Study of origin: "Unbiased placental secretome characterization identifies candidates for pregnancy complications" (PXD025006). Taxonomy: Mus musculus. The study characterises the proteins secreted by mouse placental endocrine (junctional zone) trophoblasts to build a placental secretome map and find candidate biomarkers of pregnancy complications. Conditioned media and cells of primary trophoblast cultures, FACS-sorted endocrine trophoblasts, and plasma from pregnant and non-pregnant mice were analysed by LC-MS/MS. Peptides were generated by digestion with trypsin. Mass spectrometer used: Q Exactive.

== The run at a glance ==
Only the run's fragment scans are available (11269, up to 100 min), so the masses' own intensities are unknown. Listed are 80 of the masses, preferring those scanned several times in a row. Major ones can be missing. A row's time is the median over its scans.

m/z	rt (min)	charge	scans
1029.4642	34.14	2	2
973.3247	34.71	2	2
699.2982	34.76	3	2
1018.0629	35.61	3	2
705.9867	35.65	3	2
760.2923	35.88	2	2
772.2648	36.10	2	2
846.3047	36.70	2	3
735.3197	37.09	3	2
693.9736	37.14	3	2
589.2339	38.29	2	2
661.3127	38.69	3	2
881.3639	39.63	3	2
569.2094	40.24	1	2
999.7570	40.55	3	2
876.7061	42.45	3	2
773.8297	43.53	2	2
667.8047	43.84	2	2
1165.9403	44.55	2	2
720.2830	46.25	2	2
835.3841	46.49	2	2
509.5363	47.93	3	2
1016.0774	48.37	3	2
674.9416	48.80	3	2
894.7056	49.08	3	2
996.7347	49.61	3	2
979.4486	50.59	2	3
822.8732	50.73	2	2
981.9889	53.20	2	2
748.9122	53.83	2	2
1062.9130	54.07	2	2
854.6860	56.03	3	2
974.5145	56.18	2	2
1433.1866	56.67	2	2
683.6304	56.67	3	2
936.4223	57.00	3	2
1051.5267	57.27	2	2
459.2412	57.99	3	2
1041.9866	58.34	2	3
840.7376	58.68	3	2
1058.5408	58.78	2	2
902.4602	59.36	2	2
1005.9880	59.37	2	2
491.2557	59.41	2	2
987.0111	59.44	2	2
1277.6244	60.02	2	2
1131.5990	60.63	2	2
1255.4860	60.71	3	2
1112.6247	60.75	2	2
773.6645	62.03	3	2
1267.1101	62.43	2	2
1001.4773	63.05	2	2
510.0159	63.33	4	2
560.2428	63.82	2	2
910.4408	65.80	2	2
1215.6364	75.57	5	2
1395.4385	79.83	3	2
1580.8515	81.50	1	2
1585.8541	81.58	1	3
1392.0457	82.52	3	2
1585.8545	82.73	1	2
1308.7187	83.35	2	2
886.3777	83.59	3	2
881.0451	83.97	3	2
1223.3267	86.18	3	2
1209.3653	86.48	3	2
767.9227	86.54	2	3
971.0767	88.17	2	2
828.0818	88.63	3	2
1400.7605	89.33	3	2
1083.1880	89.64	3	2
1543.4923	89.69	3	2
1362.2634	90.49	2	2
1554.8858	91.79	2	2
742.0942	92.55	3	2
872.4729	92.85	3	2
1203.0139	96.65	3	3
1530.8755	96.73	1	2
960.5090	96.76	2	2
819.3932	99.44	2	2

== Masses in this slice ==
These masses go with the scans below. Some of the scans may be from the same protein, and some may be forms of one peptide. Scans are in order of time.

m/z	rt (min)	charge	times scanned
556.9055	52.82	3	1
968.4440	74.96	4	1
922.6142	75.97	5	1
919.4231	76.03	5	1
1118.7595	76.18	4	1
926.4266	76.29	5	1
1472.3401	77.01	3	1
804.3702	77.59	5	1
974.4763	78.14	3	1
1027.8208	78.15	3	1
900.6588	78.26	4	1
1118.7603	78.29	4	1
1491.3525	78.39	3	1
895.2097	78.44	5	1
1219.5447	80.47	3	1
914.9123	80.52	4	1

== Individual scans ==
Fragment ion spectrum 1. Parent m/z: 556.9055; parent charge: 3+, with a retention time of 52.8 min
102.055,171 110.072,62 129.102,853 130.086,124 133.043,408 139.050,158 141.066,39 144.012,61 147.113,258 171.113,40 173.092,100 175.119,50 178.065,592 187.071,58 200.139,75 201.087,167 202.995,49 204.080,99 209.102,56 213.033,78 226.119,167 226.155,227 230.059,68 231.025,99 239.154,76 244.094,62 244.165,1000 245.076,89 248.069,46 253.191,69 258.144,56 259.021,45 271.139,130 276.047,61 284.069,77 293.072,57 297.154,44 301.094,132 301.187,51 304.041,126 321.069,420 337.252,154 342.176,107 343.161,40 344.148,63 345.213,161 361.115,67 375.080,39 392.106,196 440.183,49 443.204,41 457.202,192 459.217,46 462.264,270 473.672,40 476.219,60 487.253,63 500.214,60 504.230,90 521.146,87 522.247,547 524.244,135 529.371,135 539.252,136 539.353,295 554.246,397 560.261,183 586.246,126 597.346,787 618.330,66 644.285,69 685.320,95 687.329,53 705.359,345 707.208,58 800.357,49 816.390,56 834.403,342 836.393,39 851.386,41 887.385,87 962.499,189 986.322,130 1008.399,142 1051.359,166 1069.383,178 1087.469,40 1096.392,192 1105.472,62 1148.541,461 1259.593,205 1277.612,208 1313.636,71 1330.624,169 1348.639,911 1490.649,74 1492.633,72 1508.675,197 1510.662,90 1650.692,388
Peak identities:
147.113  y1+ +K
244.165  y2+ +P
345.213  y3+ +T
618.330  y5+ +C(+57.02)L
705.359  y6+ +S
834.403  y7+ +E
962.499  y8+ +K
1277.612  y11+ +EAD
1348.639  y12+ +A
1508.675  y13+ +C(+57.02)
321.069  b2+ +C(+57.02)C(+57.02)
392.106  b3+ +A
521.146  b4+ +E
707.208  b6+ +AD
129.102  y1-H2O+
130.086  y1-NH3+
226.155  y2-H2O+
816.390  y7-H2O+
1259.593  y11-H2O+
1330.624  y12-H2O+
1490.649  y13-H2O+
473.672  b8-H2O++
133.043  a1+
293.072  a2+
361.115  int(C(+57.02)AE)
102.055  immonium E
Interpretation: C(+57.02)C(+57.02)AEADKESC(+57.02)LTPK
Certainty: 99%
Runners-up: nothing close
Source protein: Albumin (Alb, P07724)

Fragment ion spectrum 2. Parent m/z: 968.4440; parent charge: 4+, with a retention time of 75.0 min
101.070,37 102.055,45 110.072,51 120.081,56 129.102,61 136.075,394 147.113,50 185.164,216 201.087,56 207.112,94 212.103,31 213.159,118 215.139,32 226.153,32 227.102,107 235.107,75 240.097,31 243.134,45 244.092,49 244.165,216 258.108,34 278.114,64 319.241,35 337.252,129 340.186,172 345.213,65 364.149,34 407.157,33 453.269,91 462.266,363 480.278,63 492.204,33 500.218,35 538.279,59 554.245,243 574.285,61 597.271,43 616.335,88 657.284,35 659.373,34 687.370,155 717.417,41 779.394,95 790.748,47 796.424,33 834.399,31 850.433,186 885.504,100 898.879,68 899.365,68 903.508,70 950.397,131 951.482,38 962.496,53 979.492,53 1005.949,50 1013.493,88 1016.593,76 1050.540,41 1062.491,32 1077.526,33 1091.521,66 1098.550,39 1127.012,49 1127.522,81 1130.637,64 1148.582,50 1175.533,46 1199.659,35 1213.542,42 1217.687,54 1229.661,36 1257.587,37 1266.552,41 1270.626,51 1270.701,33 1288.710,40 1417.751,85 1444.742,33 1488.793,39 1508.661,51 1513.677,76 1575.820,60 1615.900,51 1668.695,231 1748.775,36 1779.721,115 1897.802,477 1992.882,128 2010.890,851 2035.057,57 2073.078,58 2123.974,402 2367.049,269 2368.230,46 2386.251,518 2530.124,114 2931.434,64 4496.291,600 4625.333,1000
Against scan 1, the neutral mass is about 2202.05 Da heavier. The peaks in common include that scan's y1+, y2+, y3+, y7+, y8+ and y13+.
Peak identities:
147.113  y1+ +K
244.165  y2+ +P
345.213  y3+ +T
834.399  y7+
962.496  y8+ +K
1077.526  y9+ +D
1508.661  y13+
1668.695  y14+ +C(+57.02)
898.879  y15++ +Q
1897.802  y16+ +T
2010.890  y17+ +L
1005.949  y17++
2123.974  y18+ +I
1062.491  y18++
1127.012  y19++ +E
2367.049  y20+ +N
2530.124  y21+ +Y
235.107  b2+ +YA
574.285  b5+ +PEL
687.370  b6+ +L
850.433  b7+ +Y
1013.493  b8+ +Y
129.102  y1-H2O+
226.153  y2-H2O+
1779.721  y15-NH3+
1992.882  y17-H2O+
207.112  a2+
659.373  a6+
340.186  int(PEL)
364.149  int(YAE)
407.157  int(YNE)
453.269  int(PELL)
616.335  int(PELLY)
779.394  int(PELLYY)
101.070  immonium Q
102.055  immonium E
136.075  immonium Y
1127.522  y19++ M+1
Interpretation: YAPELLYYAEQYNEILTQC(+57.02)C(+57.02)AEADKESC(+57.02)LTPK
Certainty: 99%
Runners-up: nothing close
Source protein: Albumin (Alb, P07724)

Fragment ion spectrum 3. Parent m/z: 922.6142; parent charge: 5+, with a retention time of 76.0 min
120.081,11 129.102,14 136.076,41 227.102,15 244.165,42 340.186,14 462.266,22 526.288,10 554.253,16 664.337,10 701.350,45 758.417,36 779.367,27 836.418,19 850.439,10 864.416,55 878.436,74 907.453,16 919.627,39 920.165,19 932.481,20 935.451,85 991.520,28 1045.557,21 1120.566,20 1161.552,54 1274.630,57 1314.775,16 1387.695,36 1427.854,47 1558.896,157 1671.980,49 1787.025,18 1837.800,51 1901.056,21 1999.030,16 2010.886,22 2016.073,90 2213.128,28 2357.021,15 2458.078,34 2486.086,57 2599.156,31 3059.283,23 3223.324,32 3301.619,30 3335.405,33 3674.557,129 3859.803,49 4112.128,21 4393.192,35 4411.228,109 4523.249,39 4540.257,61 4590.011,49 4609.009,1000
Peak identities:
244.165  y2+ +PK
2010.886  y17+
3059.283  y25+
3335.405  y27+ +LY
3674.557  y30+ +PEL
1837.800  y30++
701.350  b5+
864.416  b6+ +Y
935.451  b7+ +A
1161.552  b9+ +PE
1274.630  b10+ +L
1387.695  b11+ +L
2357.021  b18+
2486.086  b19+ +E
2599.156  b20+ +I
129.102  y1-H2O+
836.418  a6+
907.453  a7+
2458.078  a19+
340.186  int(PEL)
120.081  immonium F
136.076  immonium Y
Interpretation: RHPYFYAPELLYYAEQYNEILTQC(+57.02)C(+57.02)AEADKESC(+57.02)LTPK with a calcium ion in place of two protons (+37.947 Da); the site is not settled
Certainty: 40%
Runners-up: none of these, probability 60%
Source protein: Albumin (Alb, P07724), if the peptide is right

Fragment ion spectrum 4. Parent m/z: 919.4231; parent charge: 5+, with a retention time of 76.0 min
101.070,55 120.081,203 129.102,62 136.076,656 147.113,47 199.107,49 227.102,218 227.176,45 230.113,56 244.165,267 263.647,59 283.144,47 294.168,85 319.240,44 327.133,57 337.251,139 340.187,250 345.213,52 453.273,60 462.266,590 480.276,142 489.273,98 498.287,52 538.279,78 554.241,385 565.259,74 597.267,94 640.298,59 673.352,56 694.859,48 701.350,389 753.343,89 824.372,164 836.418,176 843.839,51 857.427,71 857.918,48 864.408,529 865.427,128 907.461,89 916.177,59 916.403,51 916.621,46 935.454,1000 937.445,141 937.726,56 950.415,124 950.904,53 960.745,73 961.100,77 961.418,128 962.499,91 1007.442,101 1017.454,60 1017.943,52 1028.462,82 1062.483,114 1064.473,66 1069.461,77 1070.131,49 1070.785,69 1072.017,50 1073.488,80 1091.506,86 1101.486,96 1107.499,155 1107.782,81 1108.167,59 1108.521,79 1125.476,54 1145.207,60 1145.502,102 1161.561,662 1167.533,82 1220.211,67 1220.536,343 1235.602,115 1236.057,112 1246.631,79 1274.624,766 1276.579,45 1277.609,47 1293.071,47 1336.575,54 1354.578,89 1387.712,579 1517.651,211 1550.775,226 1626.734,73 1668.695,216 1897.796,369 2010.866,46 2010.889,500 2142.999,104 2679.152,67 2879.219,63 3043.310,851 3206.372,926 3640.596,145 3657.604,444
Relative to scan 2, this peptide measures about 722.33 Da heavier. Recurring here: that scan's y1+, y2+, y3+, y8+, y14+, y16+, y17+ and y18++.
Peak identities:
147.113  y1+ +K
244.165  y2+ +P
345.213  y3+ +T
962.499  y8+
1277.609  y11+ +EAD
1668.695  y14+ +C(+57.02)C(+57.02)A
1897.796  y16+ +TQ
2010.889  y17+ +L
1062.483  y18++ +I
960.745  y24+++
3043.310  y25+ +Y
3206.372  y26+ +Y
1069.461  y26+++
1220.211  y30+++
294.168  b2+ +RH
701.350  b5+ +PYF
864.408  b6+ +Y
935.454  b7+ +A
1161.561  b9+ +PE
1274.624  b10+ +L
1387.712  b11+ +L
1550.775  b12+ +Y
857.427  b13++ +Y
129.102  y1-H2O+
3640.596  y30-H2O+
673.352  a5+
836.418  a6+
907.461  a7+
1246.631  a10+
199.107  int(TP)
227.102  int(PE)
227.176  int(LL)
230.113  int(TQ)
327.133  int(YY)
340.187  int(PEL)
453.273  int(PELL)
101.070  immonium Q
120.081  immonium F
136.076  immonium Y
Interpretation: RHPYFYAPELLYYAEQYNEILTQC(+57.02)C(+57.02)AEADKESC(+57.02)LTPK, carrying a sodium ion in place of a proton (+21.982 Da) at an undetermined site
Certainty: 90%
Runners-up: nothing close
Source protein: Albumin (Alb, P07724)

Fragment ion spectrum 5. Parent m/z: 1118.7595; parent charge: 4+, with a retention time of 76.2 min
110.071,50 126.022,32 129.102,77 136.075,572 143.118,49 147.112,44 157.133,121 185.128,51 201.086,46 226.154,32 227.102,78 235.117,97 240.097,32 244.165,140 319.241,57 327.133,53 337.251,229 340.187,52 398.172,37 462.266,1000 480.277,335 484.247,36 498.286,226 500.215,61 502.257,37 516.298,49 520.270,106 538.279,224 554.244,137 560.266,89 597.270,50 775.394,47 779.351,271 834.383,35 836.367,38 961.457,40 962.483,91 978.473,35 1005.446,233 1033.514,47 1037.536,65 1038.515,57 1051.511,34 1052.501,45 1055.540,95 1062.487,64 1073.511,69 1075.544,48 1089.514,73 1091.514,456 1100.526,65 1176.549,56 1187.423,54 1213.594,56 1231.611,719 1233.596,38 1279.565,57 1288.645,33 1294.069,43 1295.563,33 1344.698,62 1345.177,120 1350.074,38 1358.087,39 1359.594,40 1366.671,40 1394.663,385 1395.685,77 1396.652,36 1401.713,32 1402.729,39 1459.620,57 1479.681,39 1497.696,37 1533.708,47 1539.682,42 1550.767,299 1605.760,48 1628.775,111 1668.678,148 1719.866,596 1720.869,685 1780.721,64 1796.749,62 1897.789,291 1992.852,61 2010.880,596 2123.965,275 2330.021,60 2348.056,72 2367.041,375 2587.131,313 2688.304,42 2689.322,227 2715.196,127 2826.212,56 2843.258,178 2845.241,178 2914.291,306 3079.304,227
Peak identities:
147.112  y1+ +K
244.165  y2+ +P
834.383  y7+
962.483  y8+ +K
1668.678  y14+
1796.749  y15+ +Q
1897.789  y16+ +T
2010.880  y17+ +L
2123.965  y18+ +I
1062.487  y18++
2587.131  y21+ +YNE(+57.02)
1294.069  y21++
2715.196  y22+ +Q
1358.087  y22++
1539.682  y25++ +YAE
235.117  b2+ +HP
398.172  b3+ +Y
779.351  b6+ +FYA
1005.446  b8+ +PE
1231.611  b10+ +LL
1394.663  b11+ +Y
1628.775  b13+ +YA
129.102  y1-H2O+
226.154  y2-H2O+
1992.852  y17-H2O+
2826.212  y23-H2O+
1100.526  b9-H2O+
1213.594  b10-H2O+
1366.671  a11+
340.187  int(PEL)
110.071  immonium H
136.075  immonium Y
Interpretation: HPYFYAPELLYYAEQYNE(+57.02)ILTQC(+57.02)C(+57.02)AEADKESC(+57.02)LTPK
Certainty: 35%
Runners-up: none of these, probability 65%
Source protein: Albumin (Alb, P07724), if the peptide is right

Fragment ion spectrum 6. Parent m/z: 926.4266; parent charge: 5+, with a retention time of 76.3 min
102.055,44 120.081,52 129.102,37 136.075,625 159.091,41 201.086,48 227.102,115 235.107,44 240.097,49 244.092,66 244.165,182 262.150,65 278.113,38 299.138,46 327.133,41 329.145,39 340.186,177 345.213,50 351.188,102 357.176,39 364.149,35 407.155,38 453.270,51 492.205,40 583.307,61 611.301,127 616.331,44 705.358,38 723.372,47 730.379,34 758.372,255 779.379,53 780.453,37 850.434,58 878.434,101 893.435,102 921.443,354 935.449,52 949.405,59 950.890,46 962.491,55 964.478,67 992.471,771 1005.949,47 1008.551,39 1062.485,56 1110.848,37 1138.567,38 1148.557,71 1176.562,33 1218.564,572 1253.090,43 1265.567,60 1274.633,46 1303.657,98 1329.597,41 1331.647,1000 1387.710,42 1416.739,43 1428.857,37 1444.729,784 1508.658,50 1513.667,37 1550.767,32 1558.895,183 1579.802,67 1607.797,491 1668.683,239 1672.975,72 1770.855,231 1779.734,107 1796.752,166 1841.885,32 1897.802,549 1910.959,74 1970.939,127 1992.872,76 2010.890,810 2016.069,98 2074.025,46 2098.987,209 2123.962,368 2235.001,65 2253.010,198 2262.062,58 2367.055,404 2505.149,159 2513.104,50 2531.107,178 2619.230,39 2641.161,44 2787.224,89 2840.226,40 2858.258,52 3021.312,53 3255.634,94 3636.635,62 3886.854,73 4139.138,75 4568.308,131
Against scan 4, this peptide measures about 35.02 Da heavier. Shared peaks include that scan's y2+, y3+, y8+, y14+, y16+, y17+ and y18++.
Peak identities:
244.165  y2+ +PK
345.213  y3+ +T
705.358  y6+ +SC(+57.02)L
962.491  y8+ +KE
1148.557  y10+ +AD
1508.658  y13+ +C(+57.02)AE
1668.683  y14+ +C(+57.02)
1796.752  y15+ +Q
1897.802  y16+ +T
949.405  y16++
2010.890  y17+ +L
1005.949  y17++
2123.962  y18+ +I
1062.485  y18++
2253.010  y19+ +E
2367.055  y20+ +N
1265.567  y21++ +Y
1329.597  y22++ +Q
2787.224  y23+ +E
2858.258  y24+ +A
3021.312  y25+ +Y
3636.635  y30+
351.188  b2+ +(+57.02)-RH
611.301  b4+ +PY
758.372  b5+ +F
921.443  b6+ +Y
992.471  b7+ +A
1218.564  b9+ +PE
1331.647  b10+ +L
1444.729  b11+ +L
1607.797  b12+ +Y
1770.855  b13+ +Y
1841.885  b14+ +A
1970.939  b15+ +E
2098.987  b16+ +Q
2262.062  b17+ +Y
2505.149  b19+ +NE
129.102  y1-H2O+
1779.734  y15-NH3+
1992.872  y17-H2O+
2235.001  y19-H2O+
2513.104  y21-NH3+
2641.161  y22-NH3+
2840.226  y24-H2O+
583.307  a4+
730.379  a5+
893.435  a6+
964.478  a7+
1303.657  a10+
1416.739  a11+
1579.802  a12+
201.086  int(AE)
227.102  int(PE)
235.107  int(YA)
244.092  int(NE)
278.113  int(YN)
299.138  int(YY-CO)
327.133  int(YY)
329.145  int(AEQ)
340.186  int(PEL)
357.176  int(NEI)
364.149  int(YAE)
407.155  int(YNE)
453.270  int(PELL)
492.205  int(YAEQ)
616.331  int(PELLY)
102.055  immonium E
120.081  immonium F
136.075  immonium Y
Interpretation: (+57.02)-RHPYFYAPELLYYAEQYNEILTQC(+57.02)C(+57.02)AEADKESC(+57.02)LTPK
Certainty: 65%
Runners-up: RH(+57.02)PYFYAPELLYYAEQYNEILTQC(+57.02)C(+57.02)AEADKESC(+57.02)LTPK, probability 10%; none of these, probability 25%
Source protein: Albumin (Alb, P07724), if the peptide is right

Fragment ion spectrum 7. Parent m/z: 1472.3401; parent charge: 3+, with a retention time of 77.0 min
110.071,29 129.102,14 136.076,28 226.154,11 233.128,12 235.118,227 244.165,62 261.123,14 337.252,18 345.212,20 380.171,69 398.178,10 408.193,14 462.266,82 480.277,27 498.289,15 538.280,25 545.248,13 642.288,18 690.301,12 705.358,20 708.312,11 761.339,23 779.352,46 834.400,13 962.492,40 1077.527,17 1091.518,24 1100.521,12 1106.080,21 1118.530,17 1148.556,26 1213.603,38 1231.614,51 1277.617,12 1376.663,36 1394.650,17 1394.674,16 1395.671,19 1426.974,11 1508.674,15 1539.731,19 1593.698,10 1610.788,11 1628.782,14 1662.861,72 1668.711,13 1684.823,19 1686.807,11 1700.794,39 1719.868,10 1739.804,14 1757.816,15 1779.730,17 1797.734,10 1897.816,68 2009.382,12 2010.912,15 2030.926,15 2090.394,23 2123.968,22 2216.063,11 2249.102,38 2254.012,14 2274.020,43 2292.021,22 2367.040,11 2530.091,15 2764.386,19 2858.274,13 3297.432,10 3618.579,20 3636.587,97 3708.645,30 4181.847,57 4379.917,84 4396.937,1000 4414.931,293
Against scan 2, this peptide measures about 544.25 Da heavier. The peaks in common include that scan's y9+, y13+, y14+, y16+, y17+, y18+, y20+ and y21+. Shifted by that mass: that scan's b2+ to 779.352 (b6+ here), b5+ to 1118.530 (b9+ here), b6+ to 1231.614 (b10+ here), b7+ to 1394.674 (b11+ here).
Peak identities:
244.165  y2+ +PK
345.212  y3+ +T
705.358  y6+ +SC(+57.02)L
834.400  y7+ +E
962.492  y8+ +K
1077.527  y9+ +D
1148.556  y10+ +A
1277.617  y11+ +E
1508.674  y13+ +C(+57.02)A
1668.711  y14+ +C(+57.02)
1897.816  y16+ +TQ
2010.912  y17+ +L
2123.968  y18+ +I
2367.040  y20+ +NE
2530.091  y21+ +Y
2858.274  y24+ +AEQ
3297.432  y27+ +LYY
3636.587  y30+ +PEL
2009.382  y33++ +FYA
235.118  b2+ +HP
398.178  b3+ +Y
545.248  b4+ +F
708.312  b5+ +Y
779.352  b6+ +A
1118.530  b9+ +PEL
1231.614  b10+ +L
1394.674  b11+ +Y
1628.782  b13+ +YA
1757.816  b14+ +E
2292.021  b18+
129.102  y1-H2O+
226.154  y2-H2O+
1779.730  y15-NH3+
3618.579  y30-H2O+
380.171  b3-H2O+
690.301  b5-H2O+
761.339  b6-H2O+
1100.521  b9-H2O+
1213.603  b10-H2O+
1376.663  b11-H2O+
1539.731  b12-H2O+
1610.788  b13-H2O+
1739.804  b14-H2O+
2030.926  b16-H2O+
2274.020  b18-H2O+
408.193  int(PYF)
642.288  int(PYFYA)
110.071  immonium H
136.076  immonium Y
1395.671  b11+ M+1
Interpretation: HPYFYAPELLYYAEQYNEILTQC(+57.02)C(+57.02)AEADKESC(+57.02)LTPK
Certainty: 99%
Runners-up: nothing close
Source protein: Albumin (Alb, P07724)

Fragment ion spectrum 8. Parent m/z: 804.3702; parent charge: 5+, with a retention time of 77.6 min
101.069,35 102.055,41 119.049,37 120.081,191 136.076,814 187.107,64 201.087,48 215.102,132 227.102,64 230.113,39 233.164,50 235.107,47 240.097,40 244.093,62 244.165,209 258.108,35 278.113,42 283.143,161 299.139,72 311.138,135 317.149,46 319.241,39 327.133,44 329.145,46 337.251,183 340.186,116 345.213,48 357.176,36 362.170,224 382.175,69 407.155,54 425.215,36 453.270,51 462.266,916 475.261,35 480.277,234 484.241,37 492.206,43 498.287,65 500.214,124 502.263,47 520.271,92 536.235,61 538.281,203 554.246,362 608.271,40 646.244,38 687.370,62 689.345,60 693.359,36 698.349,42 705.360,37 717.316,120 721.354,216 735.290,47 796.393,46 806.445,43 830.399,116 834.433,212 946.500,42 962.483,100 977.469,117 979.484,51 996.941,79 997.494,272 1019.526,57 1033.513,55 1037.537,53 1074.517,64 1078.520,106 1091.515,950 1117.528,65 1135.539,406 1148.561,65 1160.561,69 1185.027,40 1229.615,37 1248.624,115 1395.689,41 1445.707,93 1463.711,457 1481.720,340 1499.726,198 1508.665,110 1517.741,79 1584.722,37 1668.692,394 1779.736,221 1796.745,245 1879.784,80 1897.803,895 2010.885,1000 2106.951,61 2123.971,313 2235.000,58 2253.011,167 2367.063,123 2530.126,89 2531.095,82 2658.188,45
Relative to scan 2, this peptide measures about 147.07 Da heavier. Recurring here: scan 2's y3+, y13+, y14+, y16+, y17+, y18+, y20+ and y21+. Shifted by that mass: scan 2's b2+ to 382.175 (b3+ here), b5+ to 721.354 (b6+ here), b6+ to 834.433 (b7+ here), b7+ to 997.494 (b8+ here), b8+ to 1160.561 (b9+ here).
Peak identities:
244.165  y2+ +PK
345.213  y3+ +T
705.360  y6+ +SC(+57.02)L
1148.561  y10+
1508.665  y13+ +C(+57.02)AE
1668.692  y14+ +C(+57.02)
1796.745  y15+ +Q
1897.803  y16+ +T
2010.885  y17+ +L
2123.971  y18+ +I
2253.011  y19+ +E
2367.063  y20+ +N
2530.126  y21+ +Y
2658.188  y22+ +Q
311.138  b2+ +FY
382.175  b3+ +A
608.271  b5+ +PE
721.354  b6+ +L
834.433  b7+ +L
997.494  b8+ +Y
1160.561  b9+ +Y
1779.736  y15-NH3+
1879.784  y16-H2O+
996.941  y17-H2O++
2106.951  y18-NH3+
2235.000  y19-H2O+
979.484  b8-H2O+
283.143  a2+
693.359  a6+
806.445  a7+
201.087  int(AE)
227.102  int(PE)
230.113  int(TQ)
235.107  int(YA)
240.097  int(EQ-H2O)
244.093  int(NE)
258.108  int(EQ)
278.113  int(YN)
299.139  int(YY-CO)
327.133  int(YY)
329.145  int(AEQ)
340.186  int(PEL)
357.176  int(NEI)
407.155  int(YNE)
453.270  int(PELL)
492.206  int(YAEQ)
102.055  immonium E
120.081  immonium F
136.076  immonium Y
Interpretation: FYAPELLYYAEQYNEILTQC(+57.02)C(+57.02)AEADKESC(+57.02)LTPK
Certainty: 99%
Runners-up: nothing close
Source protein: Albumin (Alb, P07724)

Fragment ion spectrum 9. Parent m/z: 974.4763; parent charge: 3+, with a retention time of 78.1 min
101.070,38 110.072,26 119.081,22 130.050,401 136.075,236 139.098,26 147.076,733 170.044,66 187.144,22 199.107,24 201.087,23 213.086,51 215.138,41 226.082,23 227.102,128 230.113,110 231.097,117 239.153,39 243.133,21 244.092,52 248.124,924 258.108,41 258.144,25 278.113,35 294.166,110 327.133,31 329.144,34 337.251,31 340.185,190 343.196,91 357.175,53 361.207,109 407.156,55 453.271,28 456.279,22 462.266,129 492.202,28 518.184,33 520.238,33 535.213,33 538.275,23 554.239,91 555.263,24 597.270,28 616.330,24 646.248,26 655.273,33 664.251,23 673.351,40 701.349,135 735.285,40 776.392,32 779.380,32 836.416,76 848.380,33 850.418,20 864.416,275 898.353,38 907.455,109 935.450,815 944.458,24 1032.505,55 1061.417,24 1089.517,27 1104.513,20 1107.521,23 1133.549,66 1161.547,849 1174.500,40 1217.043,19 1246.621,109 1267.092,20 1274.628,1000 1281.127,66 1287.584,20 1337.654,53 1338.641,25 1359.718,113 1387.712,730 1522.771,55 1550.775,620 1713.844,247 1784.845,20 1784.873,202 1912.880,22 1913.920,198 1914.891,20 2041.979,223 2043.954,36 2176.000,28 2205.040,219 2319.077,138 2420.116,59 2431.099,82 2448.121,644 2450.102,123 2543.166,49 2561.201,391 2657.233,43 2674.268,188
Compared with scan 4, this peptide measures about 1671.67 Da lighter. The peaks in common include that scan's b2+, b5+, b6+, b7+, b9+, b10+, b11+ and b12+.
Peak identities:
147.076  y1+ +Q
248.124  y2+ +T
361.207  y3+ +L
294.166  b2+ +RH
701.349  b5+ +PYF
864.416  b6+ +Y
935.450  b7+ +A
1032.505  b8+ +P
1161.547  b9+ +E
1274.628  b10+ +L
1387.712  b11+ +L
1550.775  b12+ +Y
1713.844  b13+ +Y
1784.873  b14+ +A
1913.920  b15+ +E
2041.979  b16+ +Q
2205.040  b17+ +Y
2319.077  b18+ +N
2448.121  b19+ +E
2561.201  b20+ +I
2674.268  b21+ +L
1337.654  b21++
130.050  y1-NH3+
230.113  y2-H2O+
231.097  y2-NH3+
343.196  y3-H2O+
456.279  y4-H2O+
2431.099  b19-NH3+
673.351  a5+
836.416  a6+
907.455  a7+
1133.549  a9+
1359.718  a11+
1522.771  a12+
2420.116  a19+
187.144  int(LT-CO)
199.107  int(PE-CO)
201.087  int(AE)
215.138  int(LT)
226.082  int(NE-H2O)
227.102  int(PE)
243.133  int(EL)
244.092  int(NE)
258.108  int(EQ)
278.113  int(YN)
327.133  int(YY)
329.144  int(AEQ)
340.185  int(PEL)
357.175  int(NEI)
407.156  int(YNE)
453.271  int(PELL)
520.238  int(YNEI)
535.213  int(EQYN)
616.330  int(PELLY)
101.070  immonium Q
110.072  immonium H
136.075  immonium Y
Interpretation: RHPYFYAPELLYYAEQYNEILTQ
Certainty: 99%
Runners-up: nothing close
Source protein: Albumin (Alb, P07724)

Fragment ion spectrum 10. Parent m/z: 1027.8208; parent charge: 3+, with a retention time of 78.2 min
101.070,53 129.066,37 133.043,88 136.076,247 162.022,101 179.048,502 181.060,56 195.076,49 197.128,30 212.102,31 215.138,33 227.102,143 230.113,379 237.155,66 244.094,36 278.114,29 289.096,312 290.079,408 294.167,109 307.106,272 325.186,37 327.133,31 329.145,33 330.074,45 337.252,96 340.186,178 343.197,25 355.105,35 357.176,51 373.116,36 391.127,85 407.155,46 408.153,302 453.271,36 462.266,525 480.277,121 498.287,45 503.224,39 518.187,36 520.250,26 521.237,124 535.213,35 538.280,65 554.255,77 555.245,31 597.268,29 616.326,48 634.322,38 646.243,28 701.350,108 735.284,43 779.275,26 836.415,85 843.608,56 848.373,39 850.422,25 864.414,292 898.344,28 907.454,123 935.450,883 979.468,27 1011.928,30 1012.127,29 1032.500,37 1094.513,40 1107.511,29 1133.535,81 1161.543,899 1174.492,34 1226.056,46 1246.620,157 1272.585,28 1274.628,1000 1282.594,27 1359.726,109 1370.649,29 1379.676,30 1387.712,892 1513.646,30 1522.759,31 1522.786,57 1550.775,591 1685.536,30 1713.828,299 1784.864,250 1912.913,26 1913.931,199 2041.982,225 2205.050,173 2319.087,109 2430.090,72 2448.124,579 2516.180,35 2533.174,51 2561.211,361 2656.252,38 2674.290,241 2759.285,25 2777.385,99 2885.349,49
Compared with scan 9, the neutral mass is about 160.03 Da heavier. Shared peaks include scan 9's b14+, b15+, b16+, b17+, b18+, b19+, b20+ and b21+. Moved by the same mass: scan 9's y1+ to 307.106 (y2+ here), y2+ to 408.153 (y3+ here), y3+ to 521.237 (y4+ here).
Peak identities:
179.048  y1+ +C(+57.02)
307.106  y2+ +Q
408.153  y3+ +T
521.237  y4+ +L
634.322  y5+ +I
294.167  b2+ +RH
701.350  b5+ +PYF
864.414  b6+ +Y
935.450  b7+ +A
1032.500  b8+ +P
1161.543  b9+ +E
1274.628  b10+ +L
1387.712  b11+ +L
1550.775  b12+ +Y
1713.828  b13+ +Y
1784.864  b14+ +A
1913.931  b15+ +E
2041.982  b16+ +Q
2205.050  b17+ +Y
2319.087  b18+ +N
2448.124  b19+ +E
2561.211  b20+ +I
2674.290  b21+ +L
289.096  y2-H2O+
290.079  y2-NH3+
391.127  y3-NH3+
503.224  y4-H2O+
1513.646  y12-H2O+
1094.513  b17-NH3++
1272.585  b20-NH3++
836.415  a6+
907.454  a7+
1359.726  a11+
1522.786  a12+
197.128  int(LT-H2O)
212.102  int(TQ-H2O)
215.138  int(LT)
227.102  int(PE)
230.113  int(TQ)
244.094  int(NE)
278.114  int(YN)
325.186  int(LTQ-H2O)
327.133  int(YY)
329.145  int(AEQ)
340.186  int(PEL)
343.197  int(LTQ)
357.176  int(NEI)
407.155  int(YNE)
453.271  int(PELL)
535.213  int(EQYN)
101.070  immonium Q
133.043  immonium C(cam)
136.076  immonium Y
Interpretation: RHPYFYAPELLYYAEQYNEILTQC(+57.02)
Certainty: 99%
Runners-up: nothing close
Source protein: Albumin (Alb, P07724)

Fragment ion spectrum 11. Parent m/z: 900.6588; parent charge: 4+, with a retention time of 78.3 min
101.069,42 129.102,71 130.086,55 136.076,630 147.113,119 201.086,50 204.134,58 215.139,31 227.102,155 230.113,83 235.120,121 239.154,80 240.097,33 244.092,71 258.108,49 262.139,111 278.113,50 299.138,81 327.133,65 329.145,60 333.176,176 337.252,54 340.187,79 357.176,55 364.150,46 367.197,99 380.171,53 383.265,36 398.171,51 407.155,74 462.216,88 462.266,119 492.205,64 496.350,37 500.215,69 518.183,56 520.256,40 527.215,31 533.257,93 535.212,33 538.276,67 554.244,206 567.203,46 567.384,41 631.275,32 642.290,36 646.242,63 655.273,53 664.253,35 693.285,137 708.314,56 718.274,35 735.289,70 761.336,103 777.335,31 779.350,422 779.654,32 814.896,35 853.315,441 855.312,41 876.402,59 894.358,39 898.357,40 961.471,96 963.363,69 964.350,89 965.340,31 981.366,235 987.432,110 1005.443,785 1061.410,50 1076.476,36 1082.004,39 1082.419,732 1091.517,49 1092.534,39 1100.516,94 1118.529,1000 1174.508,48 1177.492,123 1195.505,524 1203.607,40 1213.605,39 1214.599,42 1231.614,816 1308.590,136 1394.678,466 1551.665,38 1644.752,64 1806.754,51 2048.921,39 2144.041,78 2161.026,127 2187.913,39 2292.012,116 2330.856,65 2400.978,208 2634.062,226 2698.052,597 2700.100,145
Compared with scan 7, this peptide measures about 815.39 Da lighter. Recurring here: scan 7's b2+, b5+, b6+, b9+, b10+, b11+ and b18+. Shifted by that mass: scan 7's y9+ to 262.139 (y2+ here), y11+ to 462.216 (y4+ here), y13+ to 693.285 (y6+ here), y14+ to 853.315 (y7+ here), y16+ to 1082.419 (y9+ here).
Peak identities:
147.113  y1+ +K
262.139  y2+ +D
333.176  y3+ +A
462.216  y4+ +E
533.257  y5+ +A
693.285  y6+ +C(+57.02)
853.315  y7+ +C(+57.02)
981.366  y8+ +Q
1082.419  y9+ +T
1195.505  y10+ +L
1308.590  y11+ +I
1551.665  y13+ +NE
235.120  b2+ +HP
708.314  b5+ +YFY
779.350  b6+ +A
876.402  b7+ +P
1005.443  b8+ +E
1118.529  b9+ +L
1231.614  b10+ +L
1394.678  b11+ +Y
814.896  b13++ +YA
2048.921  b16+ +EQY
1082.004  b17++ +N
2292.012  b18+ +E
129.102  y1-H2O+
130.086  y1-NH3+
963.363  y8-H2O+
964.350  y8-NH3+
1177.492  y10-H2O+
2187.913  y18-H2O+
380.171  b3-H2O+
761.336  b6-H2O+
987.432  b8-H2O+
1100.516  b9-H2O+
1213.605  b10-H2O+
201.086  int(AE)
215.139  int(LT)
227.102  int(PE)
230.113  int(TQ)
240.097  int(EQ-H2O)
244.092  int(NE)
258.108  int(EQ)
278.113  int(YN)
299.138  int(YY-CO)
327.133  int(YY)
329.145  int(AEQ)
340.187  int(PEL)
357.176  int(NEI)
364.150  int(YAE)
398.171  int(YYA)
407.155  int(YNE)
492.205  int(YAEQ)
527.215  int(YYAE)
535.212  int(EQYN)
642.290  int(PYFYA)
136.076  immonium Y
1214.599  b10-H2O+ M+1
Interpretation: HPYFYAPELLYYAEQYNEILTQC(+57.02)C(+57.02)AEADK
Certainty: 99%
Runners-up: nothing close
Source protein: Albumin (Alb, P07724)

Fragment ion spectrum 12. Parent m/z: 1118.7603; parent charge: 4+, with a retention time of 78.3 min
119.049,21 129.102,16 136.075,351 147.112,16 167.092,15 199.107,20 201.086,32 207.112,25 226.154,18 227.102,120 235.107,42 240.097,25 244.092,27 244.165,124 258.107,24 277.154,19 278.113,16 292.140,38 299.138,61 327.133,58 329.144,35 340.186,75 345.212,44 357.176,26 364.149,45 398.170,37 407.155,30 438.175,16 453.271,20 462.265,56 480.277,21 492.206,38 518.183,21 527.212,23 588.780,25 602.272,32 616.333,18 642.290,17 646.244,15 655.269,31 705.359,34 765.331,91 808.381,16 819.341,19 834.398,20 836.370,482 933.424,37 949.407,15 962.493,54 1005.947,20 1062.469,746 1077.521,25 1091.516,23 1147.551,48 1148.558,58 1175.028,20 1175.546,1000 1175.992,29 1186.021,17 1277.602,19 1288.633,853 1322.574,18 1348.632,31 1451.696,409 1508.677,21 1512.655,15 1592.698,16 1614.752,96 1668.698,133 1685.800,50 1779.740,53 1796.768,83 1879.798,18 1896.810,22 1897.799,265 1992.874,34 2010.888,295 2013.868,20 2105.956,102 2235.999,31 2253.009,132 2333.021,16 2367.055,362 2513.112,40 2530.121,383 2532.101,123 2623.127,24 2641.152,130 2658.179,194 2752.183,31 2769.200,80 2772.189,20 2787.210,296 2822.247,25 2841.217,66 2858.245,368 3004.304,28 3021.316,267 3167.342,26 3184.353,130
Relative to scan 7, this peptide measures about 57.01 Da heavier. Shared peaks include that scan's y11+, y13+, y14+, y16+, y17+, y20+, y21+ and y24+. Moved by the same mass: that scan's b2+ to 292.140, b4+ to 602.272, b5+ to 765.331, b6+ to 836.370, b9+ to 1175.546.
Peak identities:
147.112  y1+ +K
244.165  y2+ +P
345.212  y3+ +T
705.359  y6+ +SC(+57.02)L
834.398  y7+ +E
962.493  y8+ +K
1077.521  y9+ +D
1148.558  y10+ +A
1277.602  y11+ +E
1348.632  y12+ +A
1508.677  y13+ +C(+57.02)
1668.698  y14+ +C(+57.02)
1796.768  y15+ +Q
1897.799  y16+ +T
949.407  y16++
2010.888  y17+ +L
1005.947  y17++
2253.009  y19+ +EI
2367.055  y20+ +N
2530.121  y21+ +Y
2658.179  y22+ +Q
2787.210  y23+ +E
2858.245  y24+ +A
3021.316  y25+ +Y
3184.353  y26+ +Y
1592.698  y26++
292.140  b2+ +H(+57.02)P
602.272  b4+ +YF
765.331  b5+ +Y
836.370  b6+ +A
933.424  b7+ +P
1062.469  b8+ +E
1175.546  b9+ +L
1288.633  b10+ +L
1451.696  b11+ +Y
1614.752  b12+ +Y
1685.800  b13+ +A
2105.956  b16+ +EQY
1175.028  b18++ +NE
129.102  y1-H2O+
226.154  y2-H2O+
1779.740  y15-NH3+
1879.798  y16-H2O+
1992.874  y17-H2O+
2235.999  y19-NH3+
2513.112  y21-NH3+
2641.152  y22-NH3+
2769.200  y23-H2O+
2841.217  y24-NH3+
3004.304  y25-NH3+
3167.342  y26-NH3+
167.092  a1+
1147.551  a9+
199.107  int(TP)
201.086  int(AE)
207.112  int(YA-CO)
227.102  int(PE)
235.107  int(YA)
240.097  int(EQ-H2O)
244.092  int(NE)
258.107  int(EQ)
277.154  int(LY)
278.113  int(YN)
299.138  int(YY-CO)
327.133  int(YY)
329.144  int(AEQ)
340.186  int(PEL)
357.176  int(NEI)
364.149  int(YAE)
398.170  int(YYA)
407.155  int(YNE)
453.271  int(PELL)
492.206  int(YAEQ)
527.212  int(YYAE)
616.333  int(PELLY)
642.290  int(PYFYA)
136.075  immonium Y
Interpretation: H(+57.02)PYFYAPELLYYAEQYNEILTQC(+57.02)C(+57.02)AEADKESC(+57.02)LTPK
Certainty: 60%
Runners-up: (+57.02)-HPYFYAPELLYYAEQYNEILTQC(+57.02)C(+57.02)AEADKESC(+57.02)LTPK, probability 5%; none of these, probability 35%
Source protein: Albumin (Alb, P07724), if the peptide is right

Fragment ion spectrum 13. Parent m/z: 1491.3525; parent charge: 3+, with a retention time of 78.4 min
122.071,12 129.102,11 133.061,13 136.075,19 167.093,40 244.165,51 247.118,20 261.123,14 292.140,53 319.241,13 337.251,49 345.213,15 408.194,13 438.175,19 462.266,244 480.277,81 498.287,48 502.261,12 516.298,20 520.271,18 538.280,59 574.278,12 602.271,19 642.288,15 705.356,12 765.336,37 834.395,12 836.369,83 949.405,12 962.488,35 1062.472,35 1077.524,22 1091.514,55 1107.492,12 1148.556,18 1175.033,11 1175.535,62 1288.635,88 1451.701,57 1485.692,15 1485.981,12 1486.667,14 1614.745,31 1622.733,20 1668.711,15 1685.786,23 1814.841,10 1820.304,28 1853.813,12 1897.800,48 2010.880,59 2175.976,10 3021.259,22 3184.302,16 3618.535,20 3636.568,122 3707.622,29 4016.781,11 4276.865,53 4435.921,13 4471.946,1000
Peak identities:
244.165  y2+ +PK
345.213  y3+ +T
705.356  y6+ +SC(+57.02)L
834.395  y7+ +E
962.488  y8+ +K
1077.524  y9+ +D
1148.556  y10+ +A
1668.711  y14+
1897.800  y16+ +TQ
949.405  y16++
2010.880  y17+ +L
3707.622  y31+
292.140  b2+ +H(+57.02)P
602.271  b4+ +YF
765.336  b5+ +Y
836.369  b6+ +A
1062.472  b8+ +PE
1175.535  b9+ +L
1288.635  b10+ +L
1451.701  b11+ +Y
1614.745  b12+ +Y
1685.786  b13+ +A
1814.841  b14+ +E
1175.033  b18++
129.102  y1-H2O+
167.093  a1+
574.278  a4+
1485.692  precursor-NH3+++
408.194  int(PYF)
642.288  int(PYFYA)
136.075  immonium Y
Interpretation: H(+57.02)PYFYAPELLYYAEQYNEILTQC(+57.02)C(+57.02)AEADKESC(+57.02)LTPK
Certainty: 25%
Runners-up: (+57.02)-HPYFYAPELLYYAEQYNEILTQC(+57.02)C(+57.02)AEADKESC(+57.02)LTPK, probability 15%; none of these, probability 60%
Source protein: Albumin (Alb, P07724), if the peptide is right

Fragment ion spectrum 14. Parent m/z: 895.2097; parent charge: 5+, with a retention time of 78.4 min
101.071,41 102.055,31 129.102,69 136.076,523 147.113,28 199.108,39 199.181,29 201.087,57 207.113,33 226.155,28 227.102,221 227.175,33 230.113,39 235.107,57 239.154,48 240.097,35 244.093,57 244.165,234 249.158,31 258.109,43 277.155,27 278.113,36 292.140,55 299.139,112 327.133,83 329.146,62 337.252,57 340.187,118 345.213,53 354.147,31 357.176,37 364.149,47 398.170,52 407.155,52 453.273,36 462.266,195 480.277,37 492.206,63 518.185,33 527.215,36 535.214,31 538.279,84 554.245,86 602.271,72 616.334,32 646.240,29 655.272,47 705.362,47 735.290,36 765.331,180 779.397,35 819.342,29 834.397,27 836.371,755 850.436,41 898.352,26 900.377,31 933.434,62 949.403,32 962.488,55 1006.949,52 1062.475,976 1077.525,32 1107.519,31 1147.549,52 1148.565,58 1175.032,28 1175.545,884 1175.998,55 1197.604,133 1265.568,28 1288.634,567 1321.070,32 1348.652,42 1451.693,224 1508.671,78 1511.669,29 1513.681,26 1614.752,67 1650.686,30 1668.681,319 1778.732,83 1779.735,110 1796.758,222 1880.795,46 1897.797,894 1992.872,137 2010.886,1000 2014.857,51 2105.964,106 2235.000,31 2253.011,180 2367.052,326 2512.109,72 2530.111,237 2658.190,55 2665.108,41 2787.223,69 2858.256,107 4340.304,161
Relative to scan 7, the neutral mass is about 57.01 Da heavier. Recurring here: scan 7's y10+, y13+, y14+, y16+, y17+, y20+, y21+ and y24+. Shifted by that mass: scan 7's b2+ to 292.140, b4+ to 602.271, b5+ to 765.331, b6+ to 836.371, b9+ to 1175.545.
Peak identities:
147.113  y1+ +K
244.165  y2+ +P
345.213  y3+ +T
705.362  y6+ +SC(+57.02)L
834.397  y7+ +E
962.488  y8+ +K
1077.525  y9+ +D
1148.565  y10+ +A
1348.652  y12+ +AE
1508.671  y13+ +C(+57.02)
1668.681  y14+ +C(+57.02)
1796.758  y15+ +Q
1897.797  y16+ +T
949.403  y16++
2010.886  y17+ +L
2253.011  y19+ +EI
2367.052  y20+ +N
2530.111  y21+ +Y
1265.568  y21++
2658.190  y22+ +Q
2787.223  y23+ +E
2858.256  y24+ +A
292.140  b2+ +H(+57.02)P
602.271  b4+ +YF
765.331  b5+ +Y
836.371  b6+ +A
933.434  b7+ +P
1062.475  b8+ +E
1175.545  b9+ +L
1288.634  b10+ +L
1451.693  b11+ +Y
1614.752  b12+ +Y
2105.964  b16+
1175.032  b18++ +NE
129.102  y1-H2O+
226.155  y2-H2O+
1650.686  y14-H2O+
1778.732  y15-H2O+
1779.735  y15-NH3+
1880.795  y16-NH3+
1992.872  y17-H2O+
2235.000  y19-H2O+
2512.109  y21-H2O+
1321.070  y22-NH3++
1147.549  a9+
199.108  int(TP)
199.181  int(LL-CO)
201.087  int(AE)
207.113  int(YA-CO)
227.102  int(PE)
227.175  int(LL)
230.113  int(TQ)
235.107  int(YA)
240.097  int(EQ-H2O)
244.093  int(NE)
249.158  int(LY-CO)
258.109  int(EQ)
277.155  int(LY)
278.113  int(YN)
299.139  int(YY-CO)
327.133  int(YY)
329.146  int(AEQ)
340.187  int(PEL)
357.176  int(NEI)
364.149  int(YAE)
398.170  int(YYA)
407.155  int(YNE)
453.273  int(PELL)
492.206  int(YAEQ)
527.215  int(YYAE)
535.214  int(EQYN)
616.334  int(PELLY)
779.397  int(PELLYY)
101.071  immonium Q
102.055  immonium E
136.076  immonium Y
Interpretation: H(+57.02)PYFYAPELLYYAEQYNEILTQC(+57.02)C(+57.02)AEADKESC(+57.02)LTPK
Certainty: 65%
Runners-up: (+57.02)-HPYFYAPELLYYAEQYNEILTQC(+57.02)C(+57.02)AEADKESC(+57.02)LTPK, probability 5%; none of these, probability 30%
Source protein: Albumin (Alb, P07724), if the peptide is right

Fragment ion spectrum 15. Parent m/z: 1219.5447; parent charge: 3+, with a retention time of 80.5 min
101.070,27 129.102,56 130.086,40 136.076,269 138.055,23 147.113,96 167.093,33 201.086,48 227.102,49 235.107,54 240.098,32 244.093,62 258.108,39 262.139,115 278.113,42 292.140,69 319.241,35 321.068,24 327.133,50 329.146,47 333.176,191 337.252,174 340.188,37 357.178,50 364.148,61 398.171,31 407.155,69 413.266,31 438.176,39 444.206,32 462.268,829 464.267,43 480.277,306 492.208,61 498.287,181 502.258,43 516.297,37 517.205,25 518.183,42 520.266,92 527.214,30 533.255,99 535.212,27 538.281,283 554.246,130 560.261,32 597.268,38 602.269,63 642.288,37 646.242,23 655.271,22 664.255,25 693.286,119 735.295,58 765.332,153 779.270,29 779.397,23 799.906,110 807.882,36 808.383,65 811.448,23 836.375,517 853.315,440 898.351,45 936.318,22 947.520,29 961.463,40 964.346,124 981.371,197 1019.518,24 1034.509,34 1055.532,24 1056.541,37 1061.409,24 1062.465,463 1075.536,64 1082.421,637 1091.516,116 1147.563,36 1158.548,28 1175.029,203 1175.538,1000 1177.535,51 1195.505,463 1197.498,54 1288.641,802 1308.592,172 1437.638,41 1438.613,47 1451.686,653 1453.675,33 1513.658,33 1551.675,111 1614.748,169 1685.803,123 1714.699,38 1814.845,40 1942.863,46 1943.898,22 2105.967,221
Relative to scan 11, the neutral mass is about 57.01 Da heavier. Recurring here: that scan's y5+, y6+, y7+, y8+, y9+, y10+, y11+ and y13+. Moved by the same mass: that scan's b5+ to 765.332, b6+ to 836.375, b8+ to 1062.465, b9+ to 1175.538, b10+ to 1288.641.
Peak identities:
147.113  y1+ +K
262.139  y2+ +D
333.176  y3+ +A
167.093  y3++
533.255  y5+ +AE
693.286  y6+ +C(+57.02)
853.315  y7+ +C(+57.02)
981.371  y8+ +Q
1082.421  y9+ +T
1195.505  y10+ +L
1308.592  y11+ +I
1437.638  y12+ +E
1551.675  y13+ +N
292.140  b2+ +H(+57.02)P
602.269  b4+ +YF
765.332  b5+ +Y
836.375  b6+ +A
1062.465  b8+ +PE
1175.538  b9+ +L
1288.641  b10+ +L
1451.686  b11+ +Y
1614.748  b12+ +Y
807.882  b12++
1685.803  b13+ +A
1814.845  b14+ +E
2105.967  b16+ +QY
1175.029  b18++ +NE
129.102  y1-H2O+
130.086  y1-NH3+
444.206  y4-H2O+
964.346  y8-NH3+
201.086  int(AE)
227.102  int(PE)
235.107  int(YA)
240.098  int(EQ-H2O)
244.093  int(NE)
258.108  int(EQ)
278.113  int(YN)
321.068  int(C(+57.02)C(+57.02))
327.133  int(YY)
329.146  int(AEQ)
340.188  int(PEL)
357.178  int(NEI)
364.148  int(YAE)
398.171  int(YYA)
407.155  int(YNE)
492.208  int(YAEQ)
527.214  int(YYAE)
535.212  int(EQYN)
642.288  int(PYFYA)
779.397  int(PELLYY)
101.070  immonium Q
136.076  immonium Y
808.383  b12++ M+1
Interpretation: H(+57.02)PYFYAPELLYYAEQYNEILTQC(+57.02)C(+57.02)AEADK
Certainty: 50%
Runners-up: (+57.02)-HPYFYAPELLYYAEQYNEILTQC(+57.02)C(+57.02)AEADK, probability 20%; none of these, probability 30%
Source protein: Albumin (Alb, P07724), if the peptide is right

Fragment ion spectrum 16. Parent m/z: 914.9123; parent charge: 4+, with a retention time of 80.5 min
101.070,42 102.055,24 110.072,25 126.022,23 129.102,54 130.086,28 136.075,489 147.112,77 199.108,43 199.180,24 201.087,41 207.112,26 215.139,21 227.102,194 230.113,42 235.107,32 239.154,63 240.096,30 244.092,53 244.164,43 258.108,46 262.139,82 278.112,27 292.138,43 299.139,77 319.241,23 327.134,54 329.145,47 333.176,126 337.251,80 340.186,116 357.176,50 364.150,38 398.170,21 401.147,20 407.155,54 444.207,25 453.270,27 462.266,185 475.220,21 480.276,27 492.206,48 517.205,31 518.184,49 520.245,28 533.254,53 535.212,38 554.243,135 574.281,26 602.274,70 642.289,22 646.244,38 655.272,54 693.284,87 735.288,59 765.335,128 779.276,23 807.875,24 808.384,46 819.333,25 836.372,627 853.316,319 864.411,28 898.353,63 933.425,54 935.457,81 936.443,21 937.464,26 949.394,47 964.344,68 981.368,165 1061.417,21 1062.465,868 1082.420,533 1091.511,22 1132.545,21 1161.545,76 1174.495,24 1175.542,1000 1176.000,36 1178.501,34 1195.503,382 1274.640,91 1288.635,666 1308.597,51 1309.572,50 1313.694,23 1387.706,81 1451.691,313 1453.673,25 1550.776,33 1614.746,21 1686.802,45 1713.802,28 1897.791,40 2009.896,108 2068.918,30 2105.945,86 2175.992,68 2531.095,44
Peak identities:
147.112  y1+ +K
262.139  y2+ +D
333.176  y3+ +A
533.254  y5+ +AE
693.284  y6+ +C(+57.02)
853.316  y7+ +C(+57.02)
981.368  y8+ +Q
1082.420  y9+ +T
1195.503  y10+ +L
1308.597  y11+ +I
292.138  b2+ +H(+57.02)P
602.274  b4+ +YF
765.335  b5+ +Y
836.372  b6+ +A
933.425  b7+ +P
1062.465  b8+ +E
1175.542  b9+ +L
1288.635  b10+ +L
1451.691  b11+ +Y
1614.746  b12+ +Y
807.875  b12++
2105.945  b16+
129.102  y1-H2O+
130.086  y1-NH3+
444.207  y4-H2O+
964.344  y8-NH3+
1176.000  y19-H2O++
199.108  int(PE-CO)
201.087  int(AE)
207.112  int(YA-CO)
215.139  int(LT)
227.102  int(PE)
230.113  int(TQ)
235.107  int(YA)
240.096  int(EQ-H2O)
244.092  int(NE)
258.108  int(EQ)
278.112  int(YN)
299.139  int(YY-CO)
327.134  int(YY)
329.145  int(AEQ)
340.186  int(PEL)
357.176  int(NEI)
364.150  int(YAE)
398.170  int(YYA)
407.155  int(YNE)
453.270  int(PELL)
492.206  int(YAEQ)
535.212  int(EQYN)
642.289  int(PYFYA)
101.070  immonium Q
102.055  immonium E
110.072  immonium H
136.075  immonium Y
Interpretation: H(+57.02)PYFYAPELLYYAEQYNEILTQC(+57.02)C(+57.02)AEADK
Certainty: 40%
Runners-up: (+57.02)-HPYFYAPELLYYAEQYNEILTQC(+57.02)C(+57.02)AEADK, probability 30%; none of these, probability 30%
Source protein: Albumin (Alb, P07724), if the peptide is right

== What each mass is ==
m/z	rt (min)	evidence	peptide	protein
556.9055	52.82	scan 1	C(+57.02)C(+57.02)AEADKESC(+57.02)LTPK	Alb
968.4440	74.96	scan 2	YAPELLYYAEQYNEILTQC(+57.02)C(+57.02)AEADKESC(+57.02)LTPK	Alb
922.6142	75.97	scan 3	RHPYFYAPELLYYAEQYNEILTQC(+57.02)C(+57.02)AEADKESC(+57.02)LTPK + a calcium ion in place of two protons (+37.947 Da) (site open) (only a guess)	Alb, if the peptide is right
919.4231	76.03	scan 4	RHPYFYAPELLYYAEQYNEILTQC(+57.02)C(+57.02)AEADKESC(+57.02)LTPK, carrying a sodium ion in place of a proton (+21.982 Da) at an undetermined site	Alb
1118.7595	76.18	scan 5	HPYFYAPELLYYAEQYNE(+57.02)ILTQC(+57.02)C(+57.02)AEADKESC(+57.02)LTPK (only a guess)	Alb, if the peptide is right
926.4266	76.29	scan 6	(+57.02)-RHPYFYAPELLYYAEQYNEILTQC(+57.02)C(+57.02)AEADKESC(+57.02)LTPK (uncertain)	Alb, if the peptide is right
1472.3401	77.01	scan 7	HPYFYAPELLYYAEQYNEILTQC(+57.02)C(+57.02)AEADKESC(+57.02)LTPK	Alb
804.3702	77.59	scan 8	FYAPELLYYAEQYNEILTQC(+57.02)C(+57.02)AEADKESC(+57.02)LTPK	Alb
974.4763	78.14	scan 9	RHPYFYAPELLYYAEQYNEILTQ	Alb
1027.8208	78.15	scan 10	RHPYFYAPELLYYAEQYNEILTQC(+57.02)	Alb
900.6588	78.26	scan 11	HPYFYAPELLYYAEQYNEILTQC(+57.02)C(+57.02)AEADK	Alb
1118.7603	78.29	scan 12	H(+57.02)PYFYAPELLYYAEQYNEILTQC(+57.02)C(+57.02)AEADKESC(+57.02)LTPK (uncertain)	Alb, if the peptide is right
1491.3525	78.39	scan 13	H(+57.02)PYFYAPELLYYAEQYNEILTQC(+57.02)C(+57.02)AEADKESC(+57.02)LTPK (only a guess)	Alb, if the peptide is right
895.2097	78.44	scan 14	H(+57.02)PYFYAPELLYYAEQYNEILTQC(+57.02)C(+57.02)AEADKESC(+57.02)LTPK (uncertain)	Alb, if the peptide is right
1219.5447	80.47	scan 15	H(+57.02)PYFYAPELLYYAEQYNEILTQC(+57.02)C(+57.02)AEADK (uncertain)	Alb, if the peptide is right
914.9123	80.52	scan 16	H(+57.02)PYFYAPELLYYAEQYNEILTQC(+57.02)C(+57.02)AEADK (only a guess)	Alb, if the peptide is right

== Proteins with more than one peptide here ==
- Scans 1, 2, 4, 7, 8, 9, 10 and 11: 8 peptides of Albumin (Alb, P07724). These scans cover residues 169-205 of its 608 residues. Scans 3, 5, 6, 12, 13, 14, 15 and 16 may belong here too.